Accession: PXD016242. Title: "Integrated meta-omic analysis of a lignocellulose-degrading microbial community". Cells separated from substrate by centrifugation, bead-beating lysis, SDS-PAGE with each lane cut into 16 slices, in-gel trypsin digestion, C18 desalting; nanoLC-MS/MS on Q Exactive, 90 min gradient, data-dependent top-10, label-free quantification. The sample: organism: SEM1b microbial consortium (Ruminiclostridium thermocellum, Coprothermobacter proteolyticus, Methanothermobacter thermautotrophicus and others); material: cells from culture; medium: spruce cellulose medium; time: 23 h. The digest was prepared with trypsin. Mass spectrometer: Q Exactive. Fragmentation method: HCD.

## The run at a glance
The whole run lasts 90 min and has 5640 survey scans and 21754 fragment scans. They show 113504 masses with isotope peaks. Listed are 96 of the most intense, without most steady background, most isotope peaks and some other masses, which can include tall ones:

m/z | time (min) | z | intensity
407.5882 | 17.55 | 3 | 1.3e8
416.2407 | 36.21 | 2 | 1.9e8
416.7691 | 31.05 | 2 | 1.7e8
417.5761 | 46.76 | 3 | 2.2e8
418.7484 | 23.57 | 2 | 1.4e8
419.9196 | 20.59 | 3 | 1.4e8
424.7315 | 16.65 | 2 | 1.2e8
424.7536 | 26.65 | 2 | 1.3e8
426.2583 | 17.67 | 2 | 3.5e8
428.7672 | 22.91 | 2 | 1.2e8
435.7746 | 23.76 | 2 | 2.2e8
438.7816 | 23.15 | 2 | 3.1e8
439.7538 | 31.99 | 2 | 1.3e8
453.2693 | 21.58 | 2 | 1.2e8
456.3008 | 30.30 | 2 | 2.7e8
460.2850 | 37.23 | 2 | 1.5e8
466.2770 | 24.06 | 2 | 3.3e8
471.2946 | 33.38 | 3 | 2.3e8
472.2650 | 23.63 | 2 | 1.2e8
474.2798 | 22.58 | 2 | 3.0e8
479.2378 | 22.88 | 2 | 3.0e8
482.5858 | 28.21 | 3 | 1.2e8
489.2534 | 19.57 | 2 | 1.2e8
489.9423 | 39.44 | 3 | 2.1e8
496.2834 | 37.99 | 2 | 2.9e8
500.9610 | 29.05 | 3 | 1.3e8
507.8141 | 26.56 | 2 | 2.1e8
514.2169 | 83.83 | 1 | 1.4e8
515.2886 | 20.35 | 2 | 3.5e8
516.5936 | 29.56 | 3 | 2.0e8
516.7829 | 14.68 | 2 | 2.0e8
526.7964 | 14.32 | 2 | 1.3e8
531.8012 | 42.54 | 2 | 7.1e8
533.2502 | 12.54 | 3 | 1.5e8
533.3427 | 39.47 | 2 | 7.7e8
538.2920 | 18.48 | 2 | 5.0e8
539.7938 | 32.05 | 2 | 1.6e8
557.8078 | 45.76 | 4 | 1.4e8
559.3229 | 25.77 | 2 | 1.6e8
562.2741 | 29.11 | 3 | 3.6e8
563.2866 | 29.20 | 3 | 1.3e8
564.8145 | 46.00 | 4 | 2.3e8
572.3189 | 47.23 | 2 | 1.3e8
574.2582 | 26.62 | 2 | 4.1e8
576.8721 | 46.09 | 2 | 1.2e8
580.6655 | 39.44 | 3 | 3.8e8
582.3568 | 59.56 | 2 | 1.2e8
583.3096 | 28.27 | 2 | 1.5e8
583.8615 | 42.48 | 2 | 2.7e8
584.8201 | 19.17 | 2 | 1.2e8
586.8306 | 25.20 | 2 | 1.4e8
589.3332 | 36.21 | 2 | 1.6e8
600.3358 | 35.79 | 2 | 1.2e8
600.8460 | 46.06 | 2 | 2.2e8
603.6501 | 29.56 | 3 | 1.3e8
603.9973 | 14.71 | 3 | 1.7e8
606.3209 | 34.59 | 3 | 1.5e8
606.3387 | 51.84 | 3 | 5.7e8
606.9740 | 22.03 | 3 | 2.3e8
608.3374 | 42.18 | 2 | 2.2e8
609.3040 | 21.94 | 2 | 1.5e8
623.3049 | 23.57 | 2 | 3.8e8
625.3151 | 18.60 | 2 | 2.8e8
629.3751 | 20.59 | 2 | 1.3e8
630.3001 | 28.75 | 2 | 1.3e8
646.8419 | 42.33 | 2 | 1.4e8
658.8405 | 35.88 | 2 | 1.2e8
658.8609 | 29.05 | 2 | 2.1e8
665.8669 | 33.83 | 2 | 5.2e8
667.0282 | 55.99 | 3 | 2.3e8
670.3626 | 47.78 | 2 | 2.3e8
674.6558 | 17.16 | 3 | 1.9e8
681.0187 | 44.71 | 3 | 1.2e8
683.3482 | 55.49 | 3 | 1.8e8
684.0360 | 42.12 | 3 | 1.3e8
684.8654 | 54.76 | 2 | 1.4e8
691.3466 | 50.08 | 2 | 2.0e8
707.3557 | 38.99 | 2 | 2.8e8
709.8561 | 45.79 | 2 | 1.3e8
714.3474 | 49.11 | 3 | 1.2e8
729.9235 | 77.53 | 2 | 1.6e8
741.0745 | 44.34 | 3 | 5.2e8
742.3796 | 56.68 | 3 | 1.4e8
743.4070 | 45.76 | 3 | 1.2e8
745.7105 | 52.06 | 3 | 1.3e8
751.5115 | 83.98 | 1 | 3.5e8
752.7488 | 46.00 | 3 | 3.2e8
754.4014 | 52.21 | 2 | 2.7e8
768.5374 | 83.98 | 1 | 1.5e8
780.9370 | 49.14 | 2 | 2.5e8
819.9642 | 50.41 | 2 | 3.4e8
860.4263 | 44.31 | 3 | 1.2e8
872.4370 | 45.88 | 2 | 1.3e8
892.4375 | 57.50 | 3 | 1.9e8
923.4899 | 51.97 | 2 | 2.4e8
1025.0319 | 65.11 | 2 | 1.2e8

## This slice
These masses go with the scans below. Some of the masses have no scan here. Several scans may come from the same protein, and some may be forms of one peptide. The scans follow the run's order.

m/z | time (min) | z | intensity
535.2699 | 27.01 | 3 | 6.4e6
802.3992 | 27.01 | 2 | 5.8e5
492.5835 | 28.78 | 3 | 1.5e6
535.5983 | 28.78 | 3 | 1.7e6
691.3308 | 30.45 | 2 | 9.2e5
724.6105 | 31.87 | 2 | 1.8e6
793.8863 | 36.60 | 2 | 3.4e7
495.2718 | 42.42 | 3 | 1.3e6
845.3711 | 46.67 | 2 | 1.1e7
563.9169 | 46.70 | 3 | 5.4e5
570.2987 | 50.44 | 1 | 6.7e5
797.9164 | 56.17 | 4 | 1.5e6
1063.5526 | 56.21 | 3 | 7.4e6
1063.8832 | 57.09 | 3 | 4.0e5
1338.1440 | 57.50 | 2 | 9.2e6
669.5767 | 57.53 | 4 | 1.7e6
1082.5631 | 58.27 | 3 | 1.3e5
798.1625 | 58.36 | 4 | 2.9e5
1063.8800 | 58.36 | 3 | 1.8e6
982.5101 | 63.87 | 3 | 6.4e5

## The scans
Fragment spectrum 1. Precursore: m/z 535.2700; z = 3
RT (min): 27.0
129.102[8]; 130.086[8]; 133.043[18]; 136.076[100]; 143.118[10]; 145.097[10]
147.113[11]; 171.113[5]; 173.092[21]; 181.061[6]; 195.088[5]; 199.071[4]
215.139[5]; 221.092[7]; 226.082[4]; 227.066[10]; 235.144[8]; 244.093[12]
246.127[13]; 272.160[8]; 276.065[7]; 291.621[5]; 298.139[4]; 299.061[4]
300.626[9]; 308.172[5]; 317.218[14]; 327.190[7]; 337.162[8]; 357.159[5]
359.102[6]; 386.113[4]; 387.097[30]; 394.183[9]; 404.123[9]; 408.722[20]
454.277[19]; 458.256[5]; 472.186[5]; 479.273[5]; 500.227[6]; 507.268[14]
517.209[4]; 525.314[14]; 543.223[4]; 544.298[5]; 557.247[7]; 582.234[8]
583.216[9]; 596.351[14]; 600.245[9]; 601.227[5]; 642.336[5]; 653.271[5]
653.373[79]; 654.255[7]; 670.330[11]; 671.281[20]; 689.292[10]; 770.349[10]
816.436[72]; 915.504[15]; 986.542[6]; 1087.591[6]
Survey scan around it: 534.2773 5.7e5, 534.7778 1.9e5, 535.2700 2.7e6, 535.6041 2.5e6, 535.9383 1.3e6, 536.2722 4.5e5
Ranked matches:
1. QDC(cam)ITAVYGAAHGIK [secure]
Assignments: 136.08 imm(Y) | 653.37 y7 | 816.44 y8 | 387.10 b3-NH3 | 173.09 internal TA | 671.28 b6-H2O | 408.72 y8^2 | 454.28 y4 | 133.04 imm(C(cam)) | 915.50 y9 | 596.35 y6 | 317.22 y3 | 525.31 y5 | 244.09 b2 | 147.11 y1 | 770.35 b7-H2O | 689.29 b6 | 145.10 internal TA-CO | 227.07 b2-NH3 | 143.12 internal AV-CO | 404.12 b3 | 600.25 b5-H2O | 337.16 internal GAAH | 129.10 y1-H2O | 272.16 internal TAV | 130.09 y1-NH3 | 327.19 y7^2 | 221.09 internal YG | 276.07 internal DC(cam) | 1087.59 y11 | 986.54 y10 | 215.14 internal IT | 544.30 y11^2 | 458.26 y9^2 | 308.17 internal HGI | 195.09 internal HG | 171.11 internal AV | 601.23 b5-NH3 | 386.11 b3-H2O | 226.08 b2-H2O | 517.21 b4

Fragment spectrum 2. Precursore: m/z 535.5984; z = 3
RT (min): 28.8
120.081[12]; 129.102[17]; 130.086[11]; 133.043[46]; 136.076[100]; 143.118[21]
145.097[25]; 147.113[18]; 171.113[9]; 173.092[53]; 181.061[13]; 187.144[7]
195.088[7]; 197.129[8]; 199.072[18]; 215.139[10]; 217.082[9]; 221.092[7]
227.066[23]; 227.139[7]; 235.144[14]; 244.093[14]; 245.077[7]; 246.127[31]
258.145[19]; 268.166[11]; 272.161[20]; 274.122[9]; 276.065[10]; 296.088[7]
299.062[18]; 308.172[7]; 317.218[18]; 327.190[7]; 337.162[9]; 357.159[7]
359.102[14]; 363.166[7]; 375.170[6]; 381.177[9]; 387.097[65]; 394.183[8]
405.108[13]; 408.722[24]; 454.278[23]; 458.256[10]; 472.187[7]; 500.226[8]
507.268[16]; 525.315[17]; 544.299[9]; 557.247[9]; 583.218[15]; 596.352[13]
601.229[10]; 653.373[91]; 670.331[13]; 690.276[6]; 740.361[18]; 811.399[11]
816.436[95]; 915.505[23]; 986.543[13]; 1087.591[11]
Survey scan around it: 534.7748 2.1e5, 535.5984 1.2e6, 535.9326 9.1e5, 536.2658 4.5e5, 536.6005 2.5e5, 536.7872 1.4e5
Compared with scan 1, the neutral mass is about 0.99 Da heavier. Shared peaks include scan 1's y7^2, y8, y8^2, y9, y9^2, y10, y11 and y11^2. Shifted by that mass: that scan's b2 to 245.08, b3 to 405.11, b6 to 690.28.
Ranked matches:
1. Q(deam)DC(cam)ITAVYGAAHGIK [secure]
Assignments: 136.08 imm(Y) | 816.44 y8 | 653.37 y7 | 387.10 b3-H2O | 173.09 internal TA | 133.04 imm(C(cam)) | 246.13 internal C(cam)I-CO | 145.10 internal TA-CO | 408.72 y8^2 | 915.51 y9 | 454.28 y4 | 227.07 b2-H2O | 143.12 internal AV-CO | 272.16 internal TAV | 317.22 y3 | 147.11 y1 | 129.10 y1-H2O | 525.32 y5 | 596.35 y6 | 986.54 y10 | 405.11 b3 | 1087.59 y11 | 130.09 y1-NH3 | 458.26 y9^2 | 276.07 internal DC(cam) | 215.14 internal IT | 601.23 b5-H2O | 171.11 internal AV | 544.30 y11^2 | 217.08 a2 | 274.12 internal C(cam)I | 337.16 internal GAAH | 197.13 internal IT-H2O | 245.08 b2 | 357.16 internal C(cam)IT-H2O | 327.19 y7^2 | 363.17 internal YGAA | 308.17 internal HGI | 187.14 internal IT-CO | 221.09 internal YG | 195.09 internal HG | 375.17 internal C(cam)IT | 690.28 b6

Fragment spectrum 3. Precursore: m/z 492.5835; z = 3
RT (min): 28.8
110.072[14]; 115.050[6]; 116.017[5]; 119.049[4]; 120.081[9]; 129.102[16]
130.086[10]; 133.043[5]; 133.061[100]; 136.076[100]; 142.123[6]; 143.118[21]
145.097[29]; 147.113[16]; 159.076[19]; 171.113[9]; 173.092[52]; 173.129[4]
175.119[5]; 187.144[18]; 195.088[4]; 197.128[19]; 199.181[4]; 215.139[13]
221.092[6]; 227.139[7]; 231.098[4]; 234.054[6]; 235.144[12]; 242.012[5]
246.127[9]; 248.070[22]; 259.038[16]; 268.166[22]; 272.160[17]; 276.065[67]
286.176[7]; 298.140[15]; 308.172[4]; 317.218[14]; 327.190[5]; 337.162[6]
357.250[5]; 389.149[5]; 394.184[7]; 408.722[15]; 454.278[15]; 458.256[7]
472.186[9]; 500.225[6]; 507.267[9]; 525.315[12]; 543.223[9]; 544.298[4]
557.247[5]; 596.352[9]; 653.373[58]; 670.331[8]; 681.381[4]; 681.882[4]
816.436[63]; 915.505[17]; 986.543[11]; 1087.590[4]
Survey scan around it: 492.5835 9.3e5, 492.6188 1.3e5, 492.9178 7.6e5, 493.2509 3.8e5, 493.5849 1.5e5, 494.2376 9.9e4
Against scan 1, this peptide measures about 128.06 Da lighter. Recurring here: that scan's y7^2, y8, y8^2, y9, y9^2, y10, y11 and y11^2. Moved by the same mass: scan 1's b3 to 276.07 (b2 here), b4 to 389.15 (b3 here).
Ranked matches:
1. DC(cam)ITAVYGAAHGIK [secure]
Assignments: 136.08 imm(Y) | 276.07 b2 | 816.44 y8 | 653.37 y7 | 173.09 internal TA | 145.10 internal TA-CO | 248.07 a2 | 268.17 internal ITA-H2O | 143.12 internal AV-CO | 197.13 internal IT-H2O | 187.14 internal IT-CO | 272.16 internal TAV | 915.51 y9 | 147.11 y1 | 129.10 y1-H2O | 454.28 y4 | 408.72 y8^2 | 317.22 y3 | 110.07 imm(H) | 215.14 internal IT | 525.32 y5 | 986.54 y10 | 130.09 y1-NH3 | 171.11 internal AV | 596.35 y6 | 472.19 b4-H2O | 543.22 b5-H2O | 286.18 internal ITA | 458.26 y9^2 | 337.16 internal GAAH | 221.09 internal YG | 327.19 y7^2 | 133.04 imm(C(cam)) | 389.15 b3 | 544.30 y11^2 | 195.09 internal HG | 1087.59 y11 | 308.17 internal HGI

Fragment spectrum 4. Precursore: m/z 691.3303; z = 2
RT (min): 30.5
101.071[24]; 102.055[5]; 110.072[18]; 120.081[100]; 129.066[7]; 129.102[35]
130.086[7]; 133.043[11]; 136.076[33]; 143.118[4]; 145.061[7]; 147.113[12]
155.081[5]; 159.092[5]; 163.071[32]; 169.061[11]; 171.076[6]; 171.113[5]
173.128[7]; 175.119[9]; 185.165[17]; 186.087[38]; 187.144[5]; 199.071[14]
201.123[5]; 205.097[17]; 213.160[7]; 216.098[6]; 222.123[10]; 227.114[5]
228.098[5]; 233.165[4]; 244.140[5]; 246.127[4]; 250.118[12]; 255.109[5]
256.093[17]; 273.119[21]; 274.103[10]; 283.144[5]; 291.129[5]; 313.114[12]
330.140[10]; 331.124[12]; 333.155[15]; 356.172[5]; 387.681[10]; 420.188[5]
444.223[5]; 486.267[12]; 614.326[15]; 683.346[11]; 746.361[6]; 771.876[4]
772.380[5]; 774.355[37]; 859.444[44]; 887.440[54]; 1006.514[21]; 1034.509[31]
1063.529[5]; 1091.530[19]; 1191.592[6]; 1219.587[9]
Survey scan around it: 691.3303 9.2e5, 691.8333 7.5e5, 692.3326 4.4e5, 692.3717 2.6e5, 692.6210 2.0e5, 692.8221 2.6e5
Ranked matches:
1. SRLEGAC(cam)IFGQSG [secure]
Assignments: 120.08 imm(F) | 887.44 b8 | 859.44 a8 | 186.09 internal GQ | 774.36 b7 | 163.07 y2 | 1034.51 b9 | 101.07 imm(Q) | 1006.51 a9 | 273.12 y3-H2O | 1091.53 b10 | 205.10 internal FG | 333.16 internal FGQ | 614.33 b6 | 331.12 y4-NH3 | 486.27 b4 | 133.04 imm(C(cam)) | 330.14 y4-H2O | 274.10 y3-NH3 | 387.68 b7^2 | 1219.59 b11 | 129.07 internal GA | 145.06 y2-H2O | 746.36 a7 | 216.10 internal QS | 1191.59 a11 | 1063.53 a10 | 444.22 b8^2 | 227.11 b2-NH3 | 291.13 y3 | 420.19 internal FGQS | 244.14 b2 | 102.06 imm(E)

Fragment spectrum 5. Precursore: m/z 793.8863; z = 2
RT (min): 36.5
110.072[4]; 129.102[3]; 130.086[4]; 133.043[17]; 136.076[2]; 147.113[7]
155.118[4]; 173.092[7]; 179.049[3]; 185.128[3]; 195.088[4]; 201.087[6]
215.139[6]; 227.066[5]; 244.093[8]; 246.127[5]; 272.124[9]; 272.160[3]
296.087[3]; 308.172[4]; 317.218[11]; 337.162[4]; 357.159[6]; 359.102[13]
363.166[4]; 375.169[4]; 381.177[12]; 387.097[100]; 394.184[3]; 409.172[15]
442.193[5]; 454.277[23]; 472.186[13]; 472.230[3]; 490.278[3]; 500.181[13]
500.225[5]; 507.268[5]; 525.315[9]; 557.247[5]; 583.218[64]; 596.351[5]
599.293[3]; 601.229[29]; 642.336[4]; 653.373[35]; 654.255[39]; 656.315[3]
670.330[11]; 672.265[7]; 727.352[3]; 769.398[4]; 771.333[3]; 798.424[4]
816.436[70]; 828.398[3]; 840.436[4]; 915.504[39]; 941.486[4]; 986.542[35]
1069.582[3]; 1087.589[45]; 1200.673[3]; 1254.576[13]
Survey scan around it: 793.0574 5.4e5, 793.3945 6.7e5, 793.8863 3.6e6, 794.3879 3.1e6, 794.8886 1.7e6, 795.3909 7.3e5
Against scan 1, the neutral mass is about 17.03 Da lighter. The peaks in common include that scan's y4, y5, y6, y7, y8, y9, y10 and y11. Shifted by that mass: that scan's b2 to 227.07, b3 to 387.10, b4 to 500.18, b6 to 672.27.
Ranked matches:
1. (pyro)-QDC(cam)ITAVYGAAHGIK [secure]
Assignments: 387.10 b3 | 816.44 y8 | 583.22 b5-H2O | 1087.59 y11 | 915.50 y9 | 654.26 b6-H2O | 653.37 y7 | 986.54 y10 | 601.23 b5 | 454.28 y4 | 133.04 imm(C(cam)) | 472.19 a4 | 359.10 a3 | 500.18 b4 | 317.22 y3 | 525.32 y5 | 173.09 internal TA | 672.27 b6 | 147.11 y1 | 215.14 internal IT | 357.16 internal C(cam)IT-H2O | 596.35 y6 | 227.07 b2 | 110.07 imm(H) | 375.17 internal C(cam)IT | 308.17 internal HGI | 363.17 internal YGAA | 195.09 internal HG | 130.09 y1-NH3 | 337.16 internal GAAH | 129.10 y1-H2O | 1069.58 y11-H2O | 1200.67 y12 | 771.33 b7 | 272.16 internal TAV | 136.08 imm(Y)

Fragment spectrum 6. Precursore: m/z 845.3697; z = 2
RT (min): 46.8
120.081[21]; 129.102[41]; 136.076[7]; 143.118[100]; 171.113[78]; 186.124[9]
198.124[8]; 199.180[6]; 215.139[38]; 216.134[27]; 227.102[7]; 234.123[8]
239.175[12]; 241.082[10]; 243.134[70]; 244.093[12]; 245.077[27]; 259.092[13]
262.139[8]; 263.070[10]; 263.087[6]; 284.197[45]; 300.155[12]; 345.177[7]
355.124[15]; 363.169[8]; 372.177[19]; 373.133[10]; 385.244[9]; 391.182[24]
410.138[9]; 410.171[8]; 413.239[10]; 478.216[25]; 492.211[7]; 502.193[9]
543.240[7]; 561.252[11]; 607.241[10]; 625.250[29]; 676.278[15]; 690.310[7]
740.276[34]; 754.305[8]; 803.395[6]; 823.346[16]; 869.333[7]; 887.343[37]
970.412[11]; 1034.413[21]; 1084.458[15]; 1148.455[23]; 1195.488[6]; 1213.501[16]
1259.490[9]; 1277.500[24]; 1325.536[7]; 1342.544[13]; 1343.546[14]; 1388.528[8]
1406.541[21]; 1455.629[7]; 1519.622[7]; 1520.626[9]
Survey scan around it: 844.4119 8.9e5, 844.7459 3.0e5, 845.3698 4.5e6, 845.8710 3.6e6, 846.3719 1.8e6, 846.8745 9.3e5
Ranked matches:
1. GILEENFFDM(ox)SKED [secure]
Assignments: 143.12 a2 | 171.11 b2 | 243.13 internal LE | 284.20 b3 | 215.14 internal LE-CO | 887.34 y7 | 740.28 y6 | 625.25 y5 | 216.13 internal SK | 245.08 y2-H2O | 478.22 y4 | 391.18 y3 | 1277.50 y10 | 1148.46 y9 | 1406.54 y11 | 120.08 imm(F) | 1034.41 y8 | 372.18 internal LEE | 1213.50 y10-CH4SO | 823.35 y7-CH4SO | 1084.46 y9-CH4SO | 676.28 y6-CH4SO | 355.12 internal EEN-H2O | 1343.55 y11-CH4SO+i | 259.09 internal EE | 1342.54 y11-CH4SO | 244.09 internal EN | 970.41 y8-CH4SO | 561.25 y5-CH4SO | 607.24 y5-H2O | 241.08 internal EE-H2O | 263.07 internal DM(ox) | 413.24 b4 | 373.13 internal EEN | 410.14 internal FDM(ox) | 1259.49 y10-H2O | 385.24 a4 | 1520.63 y12+i | 1388.53 y11-H2O | 198.12 internal SK-H2O | 363.17 internal M(ox)SK | 410.17 internal FFD | 492.21 internal M(ox)SKE | 345.18 internal SKE | 1455.63 y12-CH4SO | 869.33 y7-H2O | 1519.62 y12 | 803.40 b7 | 263.09 y2 | 1195.49 b10-NH3

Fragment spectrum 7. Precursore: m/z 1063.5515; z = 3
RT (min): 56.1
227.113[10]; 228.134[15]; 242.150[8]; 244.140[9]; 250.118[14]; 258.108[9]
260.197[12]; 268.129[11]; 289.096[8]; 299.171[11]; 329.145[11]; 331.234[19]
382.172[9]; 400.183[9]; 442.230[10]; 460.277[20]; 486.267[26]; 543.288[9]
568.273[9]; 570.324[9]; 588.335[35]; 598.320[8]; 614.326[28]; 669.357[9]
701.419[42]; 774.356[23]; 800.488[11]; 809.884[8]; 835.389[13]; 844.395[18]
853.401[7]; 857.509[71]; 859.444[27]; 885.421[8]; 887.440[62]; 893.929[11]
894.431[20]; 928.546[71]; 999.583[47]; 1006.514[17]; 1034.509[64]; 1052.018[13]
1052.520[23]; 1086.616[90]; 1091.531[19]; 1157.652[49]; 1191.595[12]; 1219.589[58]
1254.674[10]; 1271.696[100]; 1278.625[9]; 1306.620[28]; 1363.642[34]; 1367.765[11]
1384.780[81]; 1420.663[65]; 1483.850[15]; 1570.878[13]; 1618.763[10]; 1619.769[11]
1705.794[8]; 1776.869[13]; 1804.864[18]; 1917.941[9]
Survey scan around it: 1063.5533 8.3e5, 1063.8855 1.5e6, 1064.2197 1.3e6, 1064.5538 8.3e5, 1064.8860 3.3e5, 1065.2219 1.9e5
Against scan 4, the neutral mass is about 1806.99 Da heavier. The peaks in common include scan 4's b2, b4, b6, b7, b8, b9, b10 and b11.
Ranked matches:
1. SRLEGAC(cam)IFGQSGGPTSVINASAAGVIQEALK [secure]
Assignments: 1271.70 y13 | 1086.62 y11 | 1384.78 y14 | 857.51 y8 | 928.55 y9 | 1420.66 b14 | 1034.51 b9 | 887.44 b8 | 1219.59 b11 | 1157.65 y12 | 999.58 y10 | 701.42 y6 | 588.34 y5 | 1363.64 b13 | 1306.62 b12 | 614.33 b6 | 859.44 a8 | 486.27 b4 | 1052.52 b21^2+i | 774.36 b7 | 460.28 y4 | 894.43 b18-H2O^2+i | 331.23 y3 | 1091.53 b10 | 1804.86 b18 | 844.40 b17-H2O^2 | 1006.51 a9 | 1483.85 y15 | 228.13 internal IN | 1052.02 b21^2 | 1776.87 a18 | 1570.88 y16 | 260.20 y2 | 1191.60 a11 | 299.17 internal INA | 800.49 y7 | 893.93 b18-H2O^2 | 1619.77 b16+i | 329.15 internal QEA | 1254.67 y13-NH3 | 227.11 b2-NH3 | 1618.76 b16 | 442.23 internal IQEA | 1278.63 a12 | 570.32 y5-H2O | 1917.94 b19 | 244.14 b2 | 543.29 b5 | 258.11 internal QE | 242.15 internal IQ | 809.88 b16^2 | 1705.79 b17 | 289.10 internal GAC(cam) | 853.40 b17^2

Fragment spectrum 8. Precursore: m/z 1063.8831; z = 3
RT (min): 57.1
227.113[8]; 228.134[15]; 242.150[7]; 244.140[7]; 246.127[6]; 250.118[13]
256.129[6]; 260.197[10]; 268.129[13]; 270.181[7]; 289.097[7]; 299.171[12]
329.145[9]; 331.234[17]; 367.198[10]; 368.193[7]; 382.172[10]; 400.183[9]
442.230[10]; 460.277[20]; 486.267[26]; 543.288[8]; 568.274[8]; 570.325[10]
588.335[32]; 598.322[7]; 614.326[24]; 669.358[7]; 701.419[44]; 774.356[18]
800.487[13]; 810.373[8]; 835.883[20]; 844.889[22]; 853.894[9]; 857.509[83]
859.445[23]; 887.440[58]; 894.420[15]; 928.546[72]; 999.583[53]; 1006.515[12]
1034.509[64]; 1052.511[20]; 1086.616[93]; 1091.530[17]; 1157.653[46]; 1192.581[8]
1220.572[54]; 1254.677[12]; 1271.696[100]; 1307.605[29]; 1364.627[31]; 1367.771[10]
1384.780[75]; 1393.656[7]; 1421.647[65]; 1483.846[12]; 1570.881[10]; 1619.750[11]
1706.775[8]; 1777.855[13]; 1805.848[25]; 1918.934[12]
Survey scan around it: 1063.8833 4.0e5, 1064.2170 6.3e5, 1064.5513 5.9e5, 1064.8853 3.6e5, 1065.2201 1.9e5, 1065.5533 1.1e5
Compared with scan 7, this peptide measures about 0.99 Da heavier. The peaks in common include that scan's y9, y10, y11, y12, y13, y14, y15 and y16. Moved by the same mass: scan 7's b11 to 1220.57, b12 to 1307.61, b13 to 1364.63, b14 to 1421.65, b16 to 1619.75.
Ranked matches:
1. SRLEGAC(cam)IFGQ(deam)SGGPTSVINASAAGVIQEALK [secure]
Assignments: 1271.70 y13 | 1086.62 y11 | 857.51 y8 | 1384.78 y14 | 928.55 y9 | 1421.65 b14 | 1034.51 b9 | 887.44 b8 | 1220.57 b11 | 999.58 y10 | 1157.65 y12 | 701.42 y6 | 588.34 y5 | 1364.63 b13 | 1307.61 b12 | 486.27 b4 | 1805.85 b18 | 614.33 b6 | 859.45 a8 | 844.89 b17-H2O^2 | 460.28 y4 | 1052.51 b21^2 | 774.36 b7 | 331.23 y3 | 1091.53 b10 | 894.42 b18-H2O^2 | 228.13 internal IN | 800.49 y7 | 1777.86 a18 | 1483.85 y15 | 1254.68 y13-NH3 | 1006.52 a9 | 299.17 internal INA | 1918.93 b19 | 1619.75 b16 | 1570.88 y16 | 442.23 internal IQEA | 570.33 y5-H2O | 260.20 y2 | 853.89 b17^2 | 329.15 internal QEA | 227.11 b2-NH3 | 1192.58 a11 | 543.29 b5 | 810.37 b16^2 | 1706.78 b17 | 242.15 internal IQ | 244.14 b2 | 270.18 internal GVI | 1393.66 a14 | 289.10 internal GAC(cam) | 256.13 internal GPT

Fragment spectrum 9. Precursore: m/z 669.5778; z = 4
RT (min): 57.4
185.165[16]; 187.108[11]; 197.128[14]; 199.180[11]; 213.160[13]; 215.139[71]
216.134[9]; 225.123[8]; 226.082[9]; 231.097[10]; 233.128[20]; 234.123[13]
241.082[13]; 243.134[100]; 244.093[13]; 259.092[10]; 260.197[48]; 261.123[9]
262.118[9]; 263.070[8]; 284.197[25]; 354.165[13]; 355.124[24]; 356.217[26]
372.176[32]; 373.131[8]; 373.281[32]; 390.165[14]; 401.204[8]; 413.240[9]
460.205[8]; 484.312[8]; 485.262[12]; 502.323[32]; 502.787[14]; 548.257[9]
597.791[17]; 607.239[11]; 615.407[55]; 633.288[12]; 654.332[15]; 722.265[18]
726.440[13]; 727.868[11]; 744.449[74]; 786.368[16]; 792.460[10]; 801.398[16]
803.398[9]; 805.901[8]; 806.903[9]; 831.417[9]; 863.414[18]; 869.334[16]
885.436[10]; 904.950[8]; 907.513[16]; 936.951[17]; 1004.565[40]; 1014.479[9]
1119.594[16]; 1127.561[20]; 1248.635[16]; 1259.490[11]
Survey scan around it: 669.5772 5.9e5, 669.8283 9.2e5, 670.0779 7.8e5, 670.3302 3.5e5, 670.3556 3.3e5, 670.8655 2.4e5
Compared with scan 6, the neutral mass is about 985.56 Da heavier. Shared peaks include scan 6's b3, b4 and b7. Shifted by that mass: that scan's y2 to 1248.64 (y10 here).
Ranked matches:
1. GILEENFFDM(ox)SKEDPYELELLK [secure]
Assignments: 744.45 y6 | 615.41 y5 | 260.20 y2 | 1004.57 y8 | 372.18 internal LEE | 373.28 y3 | 502.32 y4 | 356.22 internal ILE | 284.20 b3 | 863.41 y14^2 | 936.95 y15^2 | 907.51 y7 | 786.37 b7-NH3 | 1248.64 y10 | 1119.59 y9 | 390.17 internal PYE | 502.79 y8^2 | 726.44 y6-H2O | 354.17 internal LEE-H2O | 485.26 internal ILEE | 413.24 b4 | 803.40 b7 | 831.42 y14-CH4SO^2 | 805.90 y13^2 | 904.95 y15-CH4SO^2 | 460.21 internal SKED | 484.31 y4-H2O

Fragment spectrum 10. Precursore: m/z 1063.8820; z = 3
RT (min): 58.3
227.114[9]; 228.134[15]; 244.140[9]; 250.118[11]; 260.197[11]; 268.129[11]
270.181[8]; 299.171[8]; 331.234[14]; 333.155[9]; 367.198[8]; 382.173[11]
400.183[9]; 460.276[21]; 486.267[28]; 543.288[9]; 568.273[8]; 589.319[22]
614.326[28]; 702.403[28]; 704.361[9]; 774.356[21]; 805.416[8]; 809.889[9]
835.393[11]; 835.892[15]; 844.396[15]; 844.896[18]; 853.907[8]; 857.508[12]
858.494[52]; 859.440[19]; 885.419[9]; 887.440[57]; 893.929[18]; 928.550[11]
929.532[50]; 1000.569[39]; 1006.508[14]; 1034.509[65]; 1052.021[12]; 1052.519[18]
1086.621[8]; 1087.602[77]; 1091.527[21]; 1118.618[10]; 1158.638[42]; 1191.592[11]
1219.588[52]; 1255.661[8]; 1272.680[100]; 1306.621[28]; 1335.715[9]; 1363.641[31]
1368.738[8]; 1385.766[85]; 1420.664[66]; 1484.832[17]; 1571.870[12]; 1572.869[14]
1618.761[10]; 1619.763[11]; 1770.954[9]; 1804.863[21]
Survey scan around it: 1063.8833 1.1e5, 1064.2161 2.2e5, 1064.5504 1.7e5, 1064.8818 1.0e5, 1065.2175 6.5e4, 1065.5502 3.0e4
Same precursor as scan 8. A modification may sit on another residue here, which would move the fragments between the two sites. The peaks in common include scan 8's b6, b7, b8, b9, b10, y2, y3 and y4.
Ranked matches:
1. SRLEGAC(cam)IFGQSGGPTSVINASAAGVIQ(deam)EALK [secure]
Assignments: 1272.68 y13 | 1385.77 y14 | 1087.60 y11 | 1420.66 b14 | 1034.51 b9 | 887.44 b8 | 1219.59 b11 | 858.49 y8 | 929.53 y9 | 1158.64 y12 | 1000.57 y10 | 1363.64 b13 | 1306.62 b12 | 702.40 y6 | 486.27 b4 | 614.33 b6 | 589.32 y5 | 460.28 y4 | 774.36 b7 | 1804.86 b18 | 1091.53 b10 | 859.44 a8 | 893.93 b18-H2O^2 | 844.90 b17-NH3^2 | 1052.52 b21^2+i | 1484.83 y15 | 844.40 b17-H2O^2 | 228.13 internal IN | 1572.87 y16+i | 1006.51 a9 | 331.23 y3 | 1052.02 b21^2 | 1571.87 y16 | 1619.76 b16+i | 260.20 y2 | 1191.59 a11 | 1618.76 b16 | 244.14 b2 | 543.29 b5 | 333.16 internal FGQ | 809.89 b16^2 | 227.11 b2-NH3 | 299.17 internal INA | 1368.74 y14-NH3 | 270.18 internal GVI | 1255.66 y13-NH3

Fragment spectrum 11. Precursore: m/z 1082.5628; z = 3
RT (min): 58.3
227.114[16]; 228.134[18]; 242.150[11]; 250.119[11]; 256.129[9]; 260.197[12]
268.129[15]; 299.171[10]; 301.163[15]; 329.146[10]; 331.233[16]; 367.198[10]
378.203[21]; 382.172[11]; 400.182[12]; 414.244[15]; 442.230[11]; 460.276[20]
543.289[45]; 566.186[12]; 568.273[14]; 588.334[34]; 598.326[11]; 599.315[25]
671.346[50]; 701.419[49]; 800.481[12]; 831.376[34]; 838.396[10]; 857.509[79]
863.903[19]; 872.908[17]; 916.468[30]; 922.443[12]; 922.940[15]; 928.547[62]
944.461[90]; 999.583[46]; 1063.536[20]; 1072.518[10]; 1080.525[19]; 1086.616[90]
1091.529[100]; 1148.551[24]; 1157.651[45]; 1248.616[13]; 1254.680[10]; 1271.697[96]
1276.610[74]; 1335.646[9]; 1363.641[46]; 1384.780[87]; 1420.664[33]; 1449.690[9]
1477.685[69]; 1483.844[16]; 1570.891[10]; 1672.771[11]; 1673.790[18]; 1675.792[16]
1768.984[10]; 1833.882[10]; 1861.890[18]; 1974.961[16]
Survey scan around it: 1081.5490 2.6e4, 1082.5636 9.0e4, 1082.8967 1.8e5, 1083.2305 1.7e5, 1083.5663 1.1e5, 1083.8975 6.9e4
Relative to scan 7, the neutral mass is about 57.03 Da heavier. The peaks in common include that scan's y9, y10, y11, y12, y13, y14, y15 and y16. Moved by the same mass: that scan's b4 to 543.29, b6 to 671.35, b7 to 831.38, b8 to 944.46, b9 to 1091.53.
Ranked matches:
1. (cam)-SRLEGAC(cam)IFGQSGGPTSVINASAAGVIQEALK [uncertain]
2. SRLE(cam)GAC(cam)IFGQSGGPTSVINASAAGVIQEALK [outside chance]
Assignments, assuming the first: 1091.53 b9 | 1271.70 y13 | 944.46 b8 | 1086.62 y11 | 1384.78 y14 | 857.51 y8 | 1276.61 b11 | 1477.69 b14 | 928.55 y9 | 671.35 b6 | 701.42 y6 | 999.58 y10 | 1363.64 b12 | 543.29 b4 | 1157.65 y12 | 588.33 y5 | 831.38 b7 | 1420.66 b13 | 916.47 a8 | 1148.55 b10 | 1063.54 a9 | 460.28 y4 | 1080.53 b21^2 | 1861.89 b18 | 228.13 internal IN | 872.91 b17-H2O^2 | 1974.96 b19 | 331.23 y3 | 1483.84 y15 | 1675.79 b16 | 414.24 b3 | 922.94 b18-NH3^2 | 301.16 b2 | 1248.62 a11 | 800.48 y7 | 260.20 y2 | 922.44 b18-H2O^2 | 442.23 internal IQEA | 242.15 internal IQ | 299.17 internal INA | 329.15 internal QEA | 838.40 b16^2 | 1570.89 y16 | 1833.88 a18 | 1768.98 y18 | 256.13 internal GPT | 1449.69 a14 | 1335.65 a12

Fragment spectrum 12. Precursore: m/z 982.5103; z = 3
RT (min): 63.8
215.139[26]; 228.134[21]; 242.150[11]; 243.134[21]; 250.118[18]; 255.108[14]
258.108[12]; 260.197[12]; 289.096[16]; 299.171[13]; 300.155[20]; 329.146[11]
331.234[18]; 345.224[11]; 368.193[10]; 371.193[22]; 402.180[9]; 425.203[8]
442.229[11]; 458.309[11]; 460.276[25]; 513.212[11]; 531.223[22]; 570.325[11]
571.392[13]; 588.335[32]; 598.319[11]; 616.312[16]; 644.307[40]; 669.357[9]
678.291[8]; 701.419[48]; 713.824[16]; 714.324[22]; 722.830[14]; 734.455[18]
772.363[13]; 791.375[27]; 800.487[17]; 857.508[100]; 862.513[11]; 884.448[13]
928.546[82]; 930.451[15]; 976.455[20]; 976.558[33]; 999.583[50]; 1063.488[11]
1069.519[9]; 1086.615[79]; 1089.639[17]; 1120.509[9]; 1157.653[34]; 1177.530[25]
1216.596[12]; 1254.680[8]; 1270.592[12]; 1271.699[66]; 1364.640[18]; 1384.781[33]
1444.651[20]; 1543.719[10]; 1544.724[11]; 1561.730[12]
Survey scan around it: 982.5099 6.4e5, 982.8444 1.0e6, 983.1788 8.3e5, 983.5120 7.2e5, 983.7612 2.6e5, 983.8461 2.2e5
Relative to scan 7, the neutral mass is about 243.12 Da lighter. Recurring here: scan 7's y7, y8, y9, y10, y11, y12, y13 and y14. Moved by the same mass: scan 7's b6 to 371.19 (b4 here), b7 to 531.22 (b5 here), b8 to 644.31 (b6 here), b9 to 791.38 (b7 here), b11 to 976.46 (b9 here).
Ranked matches:
1. LEGAC(cam)IFGQSGGPTSVINASAAGVIQEALK [secure]
Assignments: 857.51 y8 | 928.55 y9 | 1086.62 y11 | 1271.70 y13 | 999.58 y10 | 701.42 y6 | 644.31 b6 | 1157.65 y12 | 1384.78 y14 | 588.34 y5 | 791.38 b7 | 215.14 a2 | 1177.53 b12 | 460.28 y4 | 531.22 b5 | 371.19 b4 | 228.13 internal IN | 243.13 b2 | 976.46 b9 | 1444.65 b15-H2O | 300.16 b3 | 331.23 y3 | 800.49 y7 | 289.10 internal GAC(cam) | 616.31 a6 | 299.17 internal INA | 260.20 y2 | 258.11 internal QE | 1561.73 b16 | 1063.49 b10 | 329.15 internal QEA | 442.23 internal IQEA | 1544.72 b16-H2O+i | 570.33 y5-H2O | 242.15 internal IQ | 513.21 b5-H2O | 1543.72 b16-H2O | 1120.51 b11 | 402.18 internal GAC(cam)I

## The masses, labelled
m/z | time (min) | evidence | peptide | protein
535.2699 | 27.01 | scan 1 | QDC(cam)ITAVYGAAHGIK | pfp
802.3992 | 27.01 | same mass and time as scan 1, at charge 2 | QDC(cam)ITAVYGAAHGIK | pfp
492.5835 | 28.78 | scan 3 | DC(cam)ITAVYGAAHGIK | pfp
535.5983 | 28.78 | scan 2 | Q(deam)DC(cam)ITAVYGAAHGIK | pfp
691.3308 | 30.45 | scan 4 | SRLEGAC(cam)IFGQSG | pfp
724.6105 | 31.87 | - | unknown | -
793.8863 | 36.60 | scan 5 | (pyro)-QDC(cam)ITAVYGAAHGIK | pfp
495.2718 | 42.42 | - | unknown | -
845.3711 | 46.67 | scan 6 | GILEENFFDM(ox)SKED | pfp
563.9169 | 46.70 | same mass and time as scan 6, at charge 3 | GILEENFFDM(ox)SKED | pfp
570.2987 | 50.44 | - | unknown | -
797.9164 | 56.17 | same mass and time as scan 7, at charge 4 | SRLEGAC(cam)IFGQSGGPTSVINASAAGVIQEALK | pfp
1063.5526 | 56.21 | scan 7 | SRLEGAC(cam)IFGQSGGPTSVINASAAGVIQEALK | pfp
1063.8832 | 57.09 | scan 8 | SRLEGAC(cam)IFGQ(deam)SGGPTSVINASAAGVIQEALK | pfp
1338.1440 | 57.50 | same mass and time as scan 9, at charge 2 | GILEENFFDM(ox)SKEDPYELELLK | pfp
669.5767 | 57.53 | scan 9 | GILEENFFDM(ox)SKEDPYELELLK | pfp
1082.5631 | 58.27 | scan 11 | (cam)-SRLEGAC(cam)IFGQSGGPTSVINASAAGVIQEALK (uncertain) | pfp, if the peptide is right
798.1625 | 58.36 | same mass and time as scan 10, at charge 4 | SRLEGAC(cam)IFGQSGGPTSVINASAAGVIQ(deam)EALK | pfp
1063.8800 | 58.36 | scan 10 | SRLEGAC(cam)IFGQSGGPTSVINASAAGVIQ(deam)EALK | pfp
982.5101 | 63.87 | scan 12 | LEGAC(cam)IFGQSGGPTSVINASAAGVIQEALK | pfp

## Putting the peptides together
- Scans 1, 2, 3, 4, 5, 6, 7, 8, 9, 10 and 12: 7 peptides of Pyrophosphate--fructose 6-phosphate 1-phosphotransferase (pfp, A3DCA6, Acetivibrio thermocellus). These scans cover residues 2-70 of its 415 residues. Scan 11 may belong here too.